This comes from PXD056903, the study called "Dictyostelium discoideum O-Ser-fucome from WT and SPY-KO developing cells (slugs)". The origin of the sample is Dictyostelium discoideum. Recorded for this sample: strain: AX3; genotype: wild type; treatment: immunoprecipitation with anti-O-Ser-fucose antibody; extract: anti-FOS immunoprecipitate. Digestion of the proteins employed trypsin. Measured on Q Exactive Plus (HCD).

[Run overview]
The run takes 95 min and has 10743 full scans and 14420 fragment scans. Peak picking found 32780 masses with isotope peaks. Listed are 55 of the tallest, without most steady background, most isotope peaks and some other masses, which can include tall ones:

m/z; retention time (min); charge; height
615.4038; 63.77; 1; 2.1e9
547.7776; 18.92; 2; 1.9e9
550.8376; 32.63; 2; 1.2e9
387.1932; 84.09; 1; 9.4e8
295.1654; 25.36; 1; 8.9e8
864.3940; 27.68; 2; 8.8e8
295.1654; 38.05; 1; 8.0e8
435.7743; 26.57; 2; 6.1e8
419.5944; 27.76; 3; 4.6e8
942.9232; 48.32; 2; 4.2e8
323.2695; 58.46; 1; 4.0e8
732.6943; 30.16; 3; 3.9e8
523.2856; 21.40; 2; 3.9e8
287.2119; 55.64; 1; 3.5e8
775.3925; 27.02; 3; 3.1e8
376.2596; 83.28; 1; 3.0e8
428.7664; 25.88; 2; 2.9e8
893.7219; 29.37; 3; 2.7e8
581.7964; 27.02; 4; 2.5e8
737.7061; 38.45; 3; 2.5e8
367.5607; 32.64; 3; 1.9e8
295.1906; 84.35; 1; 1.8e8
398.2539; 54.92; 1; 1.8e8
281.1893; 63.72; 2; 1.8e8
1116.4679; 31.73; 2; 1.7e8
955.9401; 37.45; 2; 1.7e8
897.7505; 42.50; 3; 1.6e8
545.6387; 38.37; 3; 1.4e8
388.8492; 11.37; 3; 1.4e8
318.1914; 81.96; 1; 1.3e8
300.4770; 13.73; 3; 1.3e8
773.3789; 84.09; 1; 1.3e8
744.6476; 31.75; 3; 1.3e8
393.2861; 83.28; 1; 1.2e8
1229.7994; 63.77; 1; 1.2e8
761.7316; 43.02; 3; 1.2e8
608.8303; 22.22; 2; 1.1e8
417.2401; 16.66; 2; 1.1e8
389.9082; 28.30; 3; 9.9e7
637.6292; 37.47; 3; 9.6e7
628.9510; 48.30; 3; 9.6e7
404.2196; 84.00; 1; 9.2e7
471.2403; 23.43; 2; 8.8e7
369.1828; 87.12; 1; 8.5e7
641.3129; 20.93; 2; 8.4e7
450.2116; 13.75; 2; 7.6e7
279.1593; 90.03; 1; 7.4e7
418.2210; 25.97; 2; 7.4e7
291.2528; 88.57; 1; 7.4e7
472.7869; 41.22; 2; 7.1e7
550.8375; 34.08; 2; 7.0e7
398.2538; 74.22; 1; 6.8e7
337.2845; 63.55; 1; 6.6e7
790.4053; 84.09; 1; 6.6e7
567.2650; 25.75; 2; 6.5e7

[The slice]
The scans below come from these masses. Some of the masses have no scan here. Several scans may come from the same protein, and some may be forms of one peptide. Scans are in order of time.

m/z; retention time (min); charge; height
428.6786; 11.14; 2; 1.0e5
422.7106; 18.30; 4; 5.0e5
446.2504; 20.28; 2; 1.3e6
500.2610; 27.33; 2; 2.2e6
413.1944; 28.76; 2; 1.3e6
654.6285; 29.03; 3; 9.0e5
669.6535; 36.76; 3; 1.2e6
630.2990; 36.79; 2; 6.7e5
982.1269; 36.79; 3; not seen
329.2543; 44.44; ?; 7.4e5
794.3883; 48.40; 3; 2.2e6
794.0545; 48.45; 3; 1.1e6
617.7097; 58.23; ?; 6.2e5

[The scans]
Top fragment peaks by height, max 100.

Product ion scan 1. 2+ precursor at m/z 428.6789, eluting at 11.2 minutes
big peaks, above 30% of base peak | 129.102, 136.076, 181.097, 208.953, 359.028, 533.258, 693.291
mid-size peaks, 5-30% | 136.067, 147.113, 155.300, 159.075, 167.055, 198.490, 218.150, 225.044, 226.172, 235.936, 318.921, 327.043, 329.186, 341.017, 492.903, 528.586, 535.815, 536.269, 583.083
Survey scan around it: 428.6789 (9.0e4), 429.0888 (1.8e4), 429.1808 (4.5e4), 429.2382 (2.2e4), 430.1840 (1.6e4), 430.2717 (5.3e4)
Annotation: y_1-18 129.102 | imm Y 136.076 | y_1 147.113 | y_2 218.150 | y_3-18 329.186 | y_5 533.258 | y_6 693.291
Possible peptides:
- YC(cam)ADEAK (0.75)

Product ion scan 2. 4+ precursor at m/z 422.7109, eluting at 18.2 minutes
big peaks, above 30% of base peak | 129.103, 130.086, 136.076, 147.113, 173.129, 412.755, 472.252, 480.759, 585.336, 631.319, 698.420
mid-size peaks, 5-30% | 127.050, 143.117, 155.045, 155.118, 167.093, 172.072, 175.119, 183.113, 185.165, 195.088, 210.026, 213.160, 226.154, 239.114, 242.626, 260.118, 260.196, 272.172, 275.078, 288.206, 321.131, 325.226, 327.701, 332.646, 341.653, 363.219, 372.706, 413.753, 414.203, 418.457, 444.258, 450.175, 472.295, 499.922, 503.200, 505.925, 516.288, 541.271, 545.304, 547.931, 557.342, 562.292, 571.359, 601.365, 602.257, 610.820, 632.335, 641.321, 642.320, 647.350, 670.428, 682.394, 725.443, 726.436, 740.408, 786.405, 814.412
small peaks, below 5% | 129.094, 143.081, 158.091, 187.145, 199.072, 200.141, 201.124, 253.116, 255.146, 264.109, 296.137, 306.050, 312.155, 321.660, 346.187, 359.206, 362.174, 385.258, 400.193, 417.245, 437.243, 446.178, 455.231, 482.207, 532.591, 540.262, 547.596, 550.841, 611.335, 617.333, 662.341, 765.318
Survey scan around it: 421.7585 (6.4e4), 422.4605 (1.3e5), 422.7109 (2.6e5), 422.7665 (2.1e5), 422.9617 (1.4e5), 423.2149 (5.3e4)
Annotation: y_1-18 129.103 | y_1-17 130.086 | imm Y 136.076 | y_1 147.113 | b_2-17 155.045 | b_2 172.072 | y_2 260.196 | int. GHT 296.137 | int. TPY 362.174 | int. RDQ 400.193 | y_7^2 437.243 | b_5-17 450.175 | y_8-17^2 472.252 | y_8^2 480.759 | y_13^3 505.925 | y_9^2 562.292 | y_10^2 610.820
Possible peptides:
- GNGHTPYSDRDQVLK with an M+1 precursor (0.99)

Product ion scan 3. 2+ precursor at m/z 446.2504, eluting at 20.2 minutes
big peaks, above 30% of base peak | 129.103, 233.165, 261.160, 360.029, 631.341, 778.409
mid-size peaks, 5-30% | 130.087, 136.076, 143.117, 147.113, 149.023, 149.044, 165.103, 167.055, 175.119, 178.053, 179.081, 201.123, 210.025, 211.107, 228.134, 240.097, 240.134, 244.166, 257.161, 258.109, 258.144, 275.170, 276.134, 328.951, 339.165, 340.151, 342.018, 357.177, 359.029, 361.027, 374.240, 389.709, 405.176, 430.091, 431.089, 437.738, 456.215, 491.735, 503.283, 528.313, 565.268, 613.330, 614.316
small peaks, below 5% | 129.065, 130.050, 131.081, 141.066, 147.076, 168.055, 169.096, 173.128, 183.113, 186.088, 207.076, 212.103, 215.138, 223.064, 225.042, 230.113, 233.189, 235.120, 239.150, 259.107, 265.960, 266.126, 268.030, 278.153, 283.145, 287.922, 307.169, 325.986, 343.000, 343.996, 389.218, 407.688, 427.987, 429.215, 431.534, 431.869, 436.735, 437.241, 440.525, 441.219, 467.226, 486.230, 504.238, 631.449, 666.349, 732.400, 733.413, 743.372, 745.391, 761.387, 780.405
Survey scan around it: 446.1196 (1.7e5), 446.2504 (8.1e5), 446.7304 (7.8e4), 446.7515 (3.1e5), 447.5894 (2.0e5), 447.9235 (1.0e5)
Annotation: y_1-18 129.103 | y_1-17 130.087 | y_1 147.113 | int. VQ 228.134 | int. QE-28 230.113 | a_2 233.165 | int. QE-18 240.097 | y_2-18 257.161 | int. QE 258.109 | y_2-17 258.144 | b_2 261.160 | y_2 275.170 | int. FQ 276.134 | y_5-18^2 307.169 | int. QEV-18 339.165 | int. QEV 357.177 | y_3 374.240 | b_3 389.218 | y_6^2 389.709 | int. FQE 405.176 | prec-18^2 437.241 | prec-17^2 437.738 | y_4 503.283 | y_5-18 613.330 | y_5-17 614.316 | y_5 631.341 | b_6 745.391 | y_6-17 761.387 | y_6 778.409
Possible peptides:
- IFQEVQK (0.90)

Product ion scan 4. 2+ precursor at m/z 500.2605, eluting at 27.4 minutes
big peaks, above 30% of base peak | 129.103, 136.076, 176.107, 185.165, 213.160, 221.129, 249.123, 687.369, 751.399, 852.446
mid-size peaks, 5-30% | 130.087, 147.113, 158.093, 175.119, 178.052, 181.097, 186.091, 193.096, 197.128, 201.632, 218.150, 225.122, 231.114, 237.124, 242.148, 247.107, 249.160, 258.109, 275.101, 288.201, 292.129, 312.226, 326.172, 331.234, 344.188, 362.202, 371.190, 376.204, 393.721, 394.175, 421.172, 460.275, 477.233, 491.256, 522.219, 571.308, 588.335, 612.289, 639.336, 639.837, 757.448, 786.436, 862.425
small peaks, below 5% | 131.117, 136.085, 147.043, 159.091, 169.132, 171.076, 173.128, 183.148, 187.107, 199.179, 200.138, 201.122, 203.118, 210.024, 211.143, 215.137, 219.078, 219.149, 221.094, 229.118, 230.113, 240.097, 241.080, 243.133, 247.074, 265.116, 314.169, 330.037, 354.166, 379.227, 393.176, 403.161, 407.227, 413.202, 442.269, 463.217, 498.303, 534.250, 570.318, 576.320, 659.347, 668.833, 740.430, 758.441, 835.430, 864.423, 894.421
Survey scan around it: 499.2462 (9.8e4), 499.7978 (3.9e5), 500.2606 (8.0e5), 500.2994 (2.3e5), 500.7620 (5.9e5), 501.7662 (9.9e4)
Annotation: y_1-18 129.103 | y_1-17 130.087 | imm Y 136.076 | y_1 147.113 | y_2-18 200.138 | y_2-17 201.122 | int. EI-28 215.137 | y_2 218.150 | a_2 221.129 | int. EI-18 225.122 | int. QE-28 230.113 | b_2-18 231.114 | int. TY-28 237.124 | int. QE-18 240.097 | int. EI 243.133 | int. TY-18 247.107 | b_2 249.123 | int. QE 258.109 | int. TY 265.116 | int. YQ 292.129 | int. EIA 314.169 | y_3 331.234 | int. QEI 371.190 | y_6^2 376.204 | int. TYQ 393.176 | b_3-18 394.175 | int. YQE-18 403.161 | int. YQE 421.172 | y_4-18 442.269 | y_4 460.275 | prec-18^2 491.256 | int. TYQE 522.219 | y_5-17 571.308 | y_5 588.335 | y_6 751.399 | y_7 852.446
Possible peptides:
- FTYQEIAK (0.99)

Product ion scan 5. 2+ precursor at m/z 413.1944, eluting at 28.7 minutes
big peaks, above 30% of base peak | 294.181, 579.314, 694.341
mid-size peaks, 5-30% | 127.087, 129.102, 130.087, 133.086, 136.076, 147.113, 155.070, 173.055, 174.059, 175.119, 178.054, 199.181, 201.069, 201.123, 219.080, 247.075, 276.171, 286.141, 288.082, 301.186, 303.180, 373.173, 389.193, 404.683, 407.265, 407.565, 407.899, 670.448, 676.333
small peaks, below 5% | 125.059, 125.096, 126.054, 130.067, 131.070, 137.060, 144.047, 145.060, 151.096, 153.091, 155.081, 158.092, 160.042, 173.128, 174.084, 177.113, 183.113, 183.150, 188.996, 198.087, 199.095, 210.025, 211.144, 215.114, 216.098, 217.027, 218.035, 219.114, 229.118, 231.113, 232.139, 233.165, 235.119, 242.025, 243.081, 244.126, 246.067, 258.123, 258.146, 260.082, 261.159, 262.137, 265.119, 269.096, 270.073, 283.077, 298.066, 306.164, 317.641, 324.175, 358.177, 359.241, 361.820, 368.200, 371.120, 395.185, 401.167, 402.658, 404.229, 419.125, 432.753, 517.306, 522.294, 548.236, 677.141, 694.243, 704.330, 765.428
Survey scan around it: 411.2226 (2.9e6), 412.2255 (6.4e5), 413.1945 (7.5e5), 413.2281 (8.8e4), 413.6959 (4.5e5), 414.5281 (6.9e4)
Annotation: y_1-18 129.102 | y_1-17 130.087 | int. DG-28 145.060 | y_1 147.113 | int. DG 173.055 | int. DI-28 201.123 | a_2 219.080 | int. DI 229.118 | int. IF-28 233.165 | b_2 247.075 | int. IF 261.159 | y_2-18 276.171 | int. GDI 286.141 | int. DGD 288.082 | y_2 294.181 | int. DGDI 401.167 | prec-17^2 404.683 | y_3 407.265 | b_4 419.125 | y_4 522.294 | y_5 579.314 | y_6-18 676.333 | y_6 694.341
Possible peptides:
- MDGDIFK (0.95)

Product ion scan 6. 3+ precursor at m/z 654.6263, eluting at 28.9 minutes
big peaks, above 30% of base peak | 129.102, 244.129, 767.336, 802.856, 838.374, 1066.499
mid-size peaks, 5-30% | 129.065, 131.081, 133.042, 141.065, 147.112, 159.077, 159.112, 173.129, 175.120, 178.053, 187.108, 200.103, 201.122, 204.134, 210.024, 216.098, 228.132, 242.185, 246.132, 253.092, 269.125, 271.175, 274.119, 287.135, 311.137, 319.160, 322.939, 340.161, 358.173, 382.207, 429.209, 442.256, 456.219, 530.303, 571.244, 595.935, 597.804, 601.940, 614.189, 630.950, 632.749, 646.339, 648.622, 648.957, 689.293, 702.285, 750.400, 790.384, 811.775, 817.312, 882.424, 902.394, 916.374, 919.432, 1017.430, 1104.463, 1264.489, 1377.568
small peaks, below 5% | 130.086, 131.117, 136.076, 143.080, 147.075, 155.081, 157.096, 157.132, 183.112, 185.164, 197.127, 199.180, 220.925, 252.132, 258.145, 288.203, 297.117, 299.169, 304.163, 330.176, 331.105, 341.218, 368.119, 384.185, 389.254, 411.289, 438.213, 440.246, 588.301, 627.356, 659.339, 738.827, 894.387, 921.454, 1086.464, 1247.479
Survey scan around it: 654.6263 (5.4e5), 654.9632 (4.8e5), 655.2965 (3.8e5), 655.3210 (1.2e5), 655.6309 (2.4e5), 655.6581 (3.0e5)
Annotation: int. AG 129.065 | y_1-18 129.102 | y_1-17 130.086 | a_2 131.081 | imm C(cam) 133.042 | b_2-18 141.065 | int. AA 143.080 | y_1 147.112 | int. GV 157.096 | b_2 159.077 | int. TV-28 173.129 | int. TV-18 183.112 | y_2-17 187.108 | int. QA 200.103 | int. TV 201.122 | y_2 204.134 | int. SQ 216.098 | int. AGV 228.132 | int. DH 253.092 | b_3-18 269.125 | int. LC(cam) 274.119 | b_3 287.135 | int. AAGV 299.169 | y_3 319.160 | a_4 330.176 | b_4-18 340.161 | int. AGVL 341.218 | b_4 358.173 | int. DHD 368.119 | b_5 429.209 | y_4-18 438.213 | y_4 456.219 | y_5 571.244 | y_17^3 601.940 | y_18^3 630.950 | y_11^2 632.749 | prec-18^3 648.622 | prec-17^3 648.957 | y_12^2 689.293 | y_6 702.285 | y_13^2 738.827 | y_14^2 767.336 | y_15^2 802.856 | y_7 817.312 | y_16^2 838.374 | y_17^2 902.394 | y_8 916.374 | y_9 1017.430 | y_10-18 1086.464 | y_10 1104.463 | y_11-17 1247.479 | y_11 1264.489 | y_12 1377.568
Possible peptides:
- ASQAAGVLC(cam)STVDMDHDGK (0.99)

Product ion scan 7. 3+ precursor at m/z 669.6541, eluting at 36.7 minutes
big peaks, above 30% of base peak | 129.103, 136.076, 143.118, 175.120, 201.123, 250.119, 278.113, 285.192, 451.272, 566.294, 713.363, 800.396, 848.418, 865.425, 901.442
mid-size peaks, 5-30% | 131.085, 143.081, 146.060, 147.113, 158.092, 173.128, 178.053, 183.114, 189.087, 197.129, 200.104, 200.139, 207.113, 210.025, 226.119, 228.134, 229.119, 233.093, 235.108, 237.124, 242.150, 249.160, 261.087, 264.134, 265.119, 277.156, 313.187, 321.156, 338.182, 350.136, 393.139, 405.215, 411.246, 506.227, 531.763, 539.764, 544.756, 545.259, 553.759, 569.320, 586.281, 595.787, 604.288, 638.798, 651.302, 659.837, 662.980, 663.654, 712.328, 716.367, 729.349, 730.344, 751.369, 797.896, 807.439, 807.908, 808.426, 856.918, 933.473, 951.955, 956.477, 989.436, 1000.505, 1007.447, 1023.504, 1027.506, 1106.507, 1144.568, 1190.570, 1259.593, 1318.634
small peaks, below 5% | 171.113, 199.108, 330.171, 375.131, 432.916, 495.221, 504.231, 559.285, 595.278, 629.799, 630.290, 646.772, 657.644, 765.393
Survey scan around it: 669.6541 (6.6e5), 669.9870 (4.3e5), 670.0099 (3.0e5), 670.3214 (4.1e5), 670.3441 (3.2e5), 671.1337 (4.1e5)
Annotation: imm Y 136.076 | y_1-17 158.092 | int. VT-28 173.128 | y_1 175.120 | int. VT-18 183.114 | int. TS 189.087 | int. LN-28 200.139 | int. VT 201.123 | int. SF-28 207.113 | int. LN 228.134 | int. DL 229.119 | int. SF 235.108 | int. IY-28 249.160 | a_2 250.119 | b_2-17 261.087 | int. IY 277.156 | b_2 278.113 | y_2-17 321.156 | y_2 338.182 | int. SFD 350.136 | b_3-18 375.131 | b_3 393.139 | y_3 451.272 | b_9-18^2 495.221 | b_9^2 504.231 | b_4 506.227 | b_10-18^2 544.756 | b_10-18^2 M+1 545.259 | b_10^2 553.759 | y_4 566.294 | b_11-18^2 595.278 | b_11^2 604.288 | y_11^2 630.290 | b_12-18^2 638.798 | prec-18^3 663.654 | b_13-18^2 712.328 | y_5 713.363 | b_6-18 730.344 | y_13^2 751.369 | y_6 800.396 | y_14^2 807.908 | y_15-17^2 856.918 | y_15^2 865.425 | y_7 901.442 | b_9-18 989.436 | y_8 1000.505 | b_9 1007.447 | b_10 1106.507 | y_10 1144.568 | y_11 1259.593
Possible peptides:
- NYDLNKDGSVTSFDIYR (0.99)
Likely interfering peptide: AAGITYLQYANIC(cam)GTHVR/3 at m/z 670.01, with b_2 143.081 | b_3 200.104 | b_4 313.187 | y_3 411.246 | y_5 569.320 | y_6 729.349 | y_8 956.477 | y_9 1027.506 | y_10 1190.570 | y_11 1318.634

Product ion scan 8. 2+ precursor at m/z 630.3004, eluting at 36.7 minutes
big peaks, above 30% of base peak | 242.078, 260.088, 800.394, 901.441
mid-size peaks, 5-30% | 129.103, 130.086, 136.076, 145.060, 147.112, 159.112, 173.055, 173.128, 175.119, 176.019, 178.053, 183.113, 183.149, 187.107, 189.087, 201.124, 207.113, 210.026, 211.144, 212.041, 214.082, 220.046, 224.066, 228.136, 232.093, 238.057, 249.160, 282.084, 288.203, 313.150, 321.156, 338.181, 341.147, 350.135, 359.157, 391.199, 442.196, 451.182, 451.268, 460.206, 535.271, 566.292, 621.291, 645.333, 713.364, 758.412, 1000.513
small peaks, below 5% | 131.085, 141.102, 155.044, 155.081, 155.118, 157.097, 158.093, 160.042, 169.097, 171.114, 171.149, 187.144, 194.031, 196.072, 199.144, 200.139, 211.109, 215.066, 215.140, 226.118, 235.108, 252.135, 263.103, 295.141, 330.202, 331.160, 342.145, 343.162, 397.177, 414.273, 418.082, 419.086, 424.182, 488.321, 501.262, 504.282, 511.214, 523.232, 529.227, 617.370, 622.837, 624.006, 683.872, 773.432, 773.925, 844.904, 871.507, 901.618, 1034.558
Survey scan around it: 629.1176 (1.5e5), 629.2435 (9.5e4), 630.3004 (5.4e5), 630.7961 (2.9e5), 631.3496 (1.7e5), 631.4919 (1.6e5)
Relative to scan 7, this peptide measures about 747.35 Da lighter. The peaks in common include scan 7's y_1, y_2, y_3, y_4, y_5, y_6, y_7 and y_8. Shifted by that mass: scan 7's b_9 to 260.088 (b_3 here), b_10 to 359.157 (b_4 here).
Annotation: imm Y 136.076 | a_2 145.060 | b_2-18 155.044 | y_1-17 158.093 | int. SV-28 159.112 | int. SV-18 169.097 | b_2 173.055 | int. VT-28 173.128 | y_1 175.119 | int. VT-18 183.113 | int. SV 187.107 | int. TS 189.087 | int. VT 201.124 | int. SF-28 207.113 | a_3 232.093 | int. SF 235.108 | b_3-18 242.078 | b_3 260.088 | int. FD 263.103 | y_2-17 321.156 | a_4 331.160 | y_2 338.181 | b_4-18 341.147 | int. SFD 350.135 | b_4 359.157 | b_5-18 442.196 | int. TSFD 451.182 | y_3 451.268 | b_5 460.206 | b_6-18 529.227 | y_9-18^2 535.271 | y_4 566.292 | prec-18^2 621.291 | y_5 713.364 | y_6 800.394 | y_7 901.441 | y_8 1000.513
Possible peptides:
- DGSVTSFDIYR (0.99)

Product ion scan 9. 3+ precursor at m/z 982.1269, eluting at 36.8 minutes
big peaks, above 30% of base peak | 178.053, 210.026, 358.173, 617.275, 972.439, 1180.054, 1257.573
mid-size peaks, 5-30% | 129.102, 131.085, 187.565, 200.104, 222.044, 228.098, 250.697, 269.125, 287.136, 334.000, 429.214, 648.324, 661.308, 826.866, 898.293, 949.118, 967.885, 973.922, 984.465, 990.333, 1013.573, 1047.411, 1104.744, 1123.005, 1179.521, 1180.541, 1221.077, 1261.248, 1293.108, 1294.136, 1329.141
Annotation: y_1-18 129.102 | int. AAG 200.104 | b_3-18 269.125 | b_3 287.136 | b_4 358.173 | b_5 429.214 | b_19^2 972.439 | y_19^2 1123.005 | y_22^2 1257.573 | y_23^2 1293.108
Possible peptides:
- ASQAAGVLC(cam)STVDMDHDGKFTYQEIAK with an M+2 precursor (0.60)

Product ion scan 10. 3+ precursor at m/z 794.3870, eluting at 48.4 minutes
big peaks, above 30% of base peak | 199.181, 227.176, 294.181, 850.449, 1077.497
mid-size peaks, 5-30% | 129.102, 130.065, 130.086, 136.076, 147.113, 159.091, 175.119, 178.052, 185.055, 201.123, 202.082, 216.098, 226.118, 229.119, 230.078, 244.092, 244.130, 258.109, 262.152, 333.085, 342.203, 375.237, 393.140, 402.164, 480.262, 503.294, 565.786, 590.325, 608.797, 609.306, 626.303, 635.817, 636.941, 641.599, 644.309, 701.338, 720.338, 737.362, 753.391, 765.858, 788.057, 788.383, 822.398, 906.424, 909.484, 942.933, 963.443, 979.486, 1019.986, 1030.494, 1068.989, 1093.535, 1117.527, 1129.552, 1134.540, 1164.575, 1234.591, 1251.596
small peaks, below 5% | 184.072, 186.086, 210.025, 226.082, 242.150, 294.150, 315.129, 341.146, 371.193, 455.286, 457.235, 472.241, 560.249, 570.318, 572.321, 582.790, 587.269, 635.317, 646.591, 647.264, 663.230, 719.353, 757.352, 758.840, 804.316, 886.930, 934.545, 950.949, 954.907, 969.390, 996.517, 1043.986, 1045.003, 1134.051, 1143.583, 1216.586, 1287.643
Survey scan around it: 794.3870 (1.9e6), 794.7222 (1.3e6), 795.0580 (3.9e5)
Annotation: y_1-18 129.102 | y_1-17 130.086 | y_1 147.113 | imm W 159.091 | int. AN 186.086 | a_2 199.181 | int. ID-28 201.123 | int. NE-28 216.098 | int. NE-18 226.082 | b_2 227.176 | int. ID 229.119 | int. LQ 242.150 | int. NE 244.092 | int. DK 244.130 | int. QE 258.109 | y_2 294.181 | int. ANE 315.129 | int. DGC(cam) 333.085 | b_3 342.203 | int. ELQ 371.193 | int. SANE 402.164 | b_4 455.286 | int. DLDK 472.241 | y_3 480.262 | b_5 570.318 | y_9^2 582.790 | b_11^2 608.797 | y_4 609.306 | y_10^2 626.303 | b_12-18^2 635.317 | b_12-18^2 M+1 635.817 | b_12^2 644.309 | b_13^2 701.338 | y_5-18 719.353 | y_5-17 720.338 | y_5 737.362 | b_14-17^2 757.352 | b_14^2 765.858 | prec-18^3 788.057 | prec-17^3 788.383 | b_15^2 822.398 | y_6 850.449 | b_17^2 950.949 | y_16^2 963.443 | y_7 979.486 | y_17^2 1019.986 | b_9 1030.494 | b_18^2 1043.986 | y_18-17^2 1068.989 | y_18^2 1077.497 | y_8 1093.535 | b_19^2 1117.527 | b_10 1129.552 | y_19^2 1134.051 | y_9 1164.575 | b_11 1216.586 | y_10-17 1234.591 | y_10 1251.596 | b_12 1287.643
Possible peptides:
- IIDLDKDGC(cam)VSANELQEWFK with an M+1 precursor (0.99)

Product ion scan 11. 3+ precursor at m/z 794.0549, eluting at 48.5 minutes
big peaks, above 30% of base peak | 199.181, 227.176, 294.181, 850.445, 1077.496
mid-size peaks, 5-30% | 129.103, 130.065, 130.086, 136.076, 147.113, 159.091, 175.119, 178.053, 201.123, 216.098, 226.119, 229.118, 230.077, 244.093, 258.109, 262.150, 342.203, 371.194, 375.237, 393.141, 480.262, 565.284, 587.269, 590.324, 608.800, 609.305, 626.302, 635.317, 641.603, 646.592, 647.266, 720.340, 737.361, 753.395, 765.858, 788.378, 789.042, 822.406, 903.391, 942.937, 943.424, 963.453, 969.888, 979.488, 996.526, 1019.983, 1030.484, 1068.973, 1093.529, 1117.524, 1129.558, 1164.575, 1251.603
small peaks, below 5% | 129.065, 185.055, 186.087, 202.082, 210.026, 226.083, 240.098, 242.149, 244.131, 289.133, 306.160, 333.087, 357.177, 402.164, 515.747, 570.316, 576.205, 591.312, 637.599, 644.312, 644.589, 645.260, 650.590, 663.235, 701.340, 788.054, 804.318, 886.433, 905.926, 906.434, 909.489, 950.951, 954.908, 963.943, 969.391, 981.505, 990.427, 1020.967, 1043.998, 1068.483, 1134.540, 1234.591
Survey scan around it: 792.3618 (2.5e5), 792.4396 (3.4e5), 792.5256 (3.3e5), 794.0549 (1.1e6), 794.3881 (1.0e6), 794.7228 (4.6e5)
Annotation: y_1-18 129.103 | y_1-17 130.086 | y_1 147.113 | imm W 159.091 | int. AN 186.087 | a_2 199.181 | int. ID-28 201.123 | int. NE-28 216.098 | int. NE-18 226.083 | b_2 227.176 | int. ID 229.118 | int. QE-18 240.098 | int. LQ 242.149 | int. NE 244.093 | int. DK 244.131 | int. QE 258.109 | y_2 294.181 | int. DGC(cam) 333.087 | b_3 342.203 | int. NEL 357.177 | int. ELQ 371.194 | int. SANE 402.164 | y_3 480.262 | b_9^2 515.747 | b_10^2 565.284 | b_5 570.316 | b_11^2 608.800 | y_4 609.305 | y_10^2 626.302 | b_12-18^2 635.317 | b_12^2 644.312 | b_13^2 701.340 | y_5-17 720.340 | y_5 737.361 | b_14^2 765.858 | prec-18^3 788.054 | prec-17^3 788.378 | b_15^2 822.406 | y_6 850.445 | b_16^2 886.433 | y_15^2 905.926 | y_15^2 M+1 906.434 | b_17^2 950.951 | y_7 979.488 | y_17^2 1019.983 | b_9 1030.484 | b_18^2 1043.998 | y_18-18^2 1068.483 | y_18-17^2 1068.973 | y_18^2 1077.496 | y_8 1093.529 | b_19^2 1117.524 | b_10 1129.558 | y_9 1164.575 | y_10 1251.603
Possible peptides:
- IIDLDKDGC(cam)VSANELQEWFK (0.99)

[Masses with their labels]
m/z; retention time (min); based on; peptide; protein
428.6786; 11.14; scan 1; YC(cam)ADEAK (uncertain); cbpF, if the peptide is right
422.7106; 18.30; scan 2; GNGHTPYSDRDQVLK with an M+1 precursor; cbpF
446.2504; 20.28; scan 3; IFQEVQK; cbpF
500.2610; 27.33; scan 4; FTYQEIAK; cbpF
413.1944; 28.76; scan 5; MDGDIFK; cbpF
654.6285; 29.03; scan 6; ASQAAGVLC(cam)STVDMDHDGK; cbpF
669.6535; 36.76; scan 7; NYDLNKDGSVTSFDIYR; cbpF
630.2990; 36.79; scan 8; DGSVTSFDIYR; cbpF
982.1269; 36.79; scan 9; ASQAAGVLC(cam)STVDMDHDGKFTYQEIAK with an M+2 precursor (uncertain); cbpF, if the peptide is right
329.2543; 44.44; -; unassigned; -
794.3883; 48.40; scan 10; IIDLDKDGC(cam)VSANELQEWFK with an M+1 precursor; cbpF (or a close relative)
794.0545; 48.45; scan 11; IIDLDKDGC(cam)VSANELQEWFK; cbpF (or a close relative)
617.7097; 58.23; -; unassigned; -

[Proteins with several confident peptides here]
- Scans 2, 3, 4, 5, 6, 7, 8, 10 and 11: 8 peptides of Calcium-binding protein F (cbpF, Q54QT9). These scans cover residues 10-16, 20-36, 42-75 and 123-157 of its 174 residues. 1 of the peptides could also come from a close relative. Scans 1 and 9 may belong here too.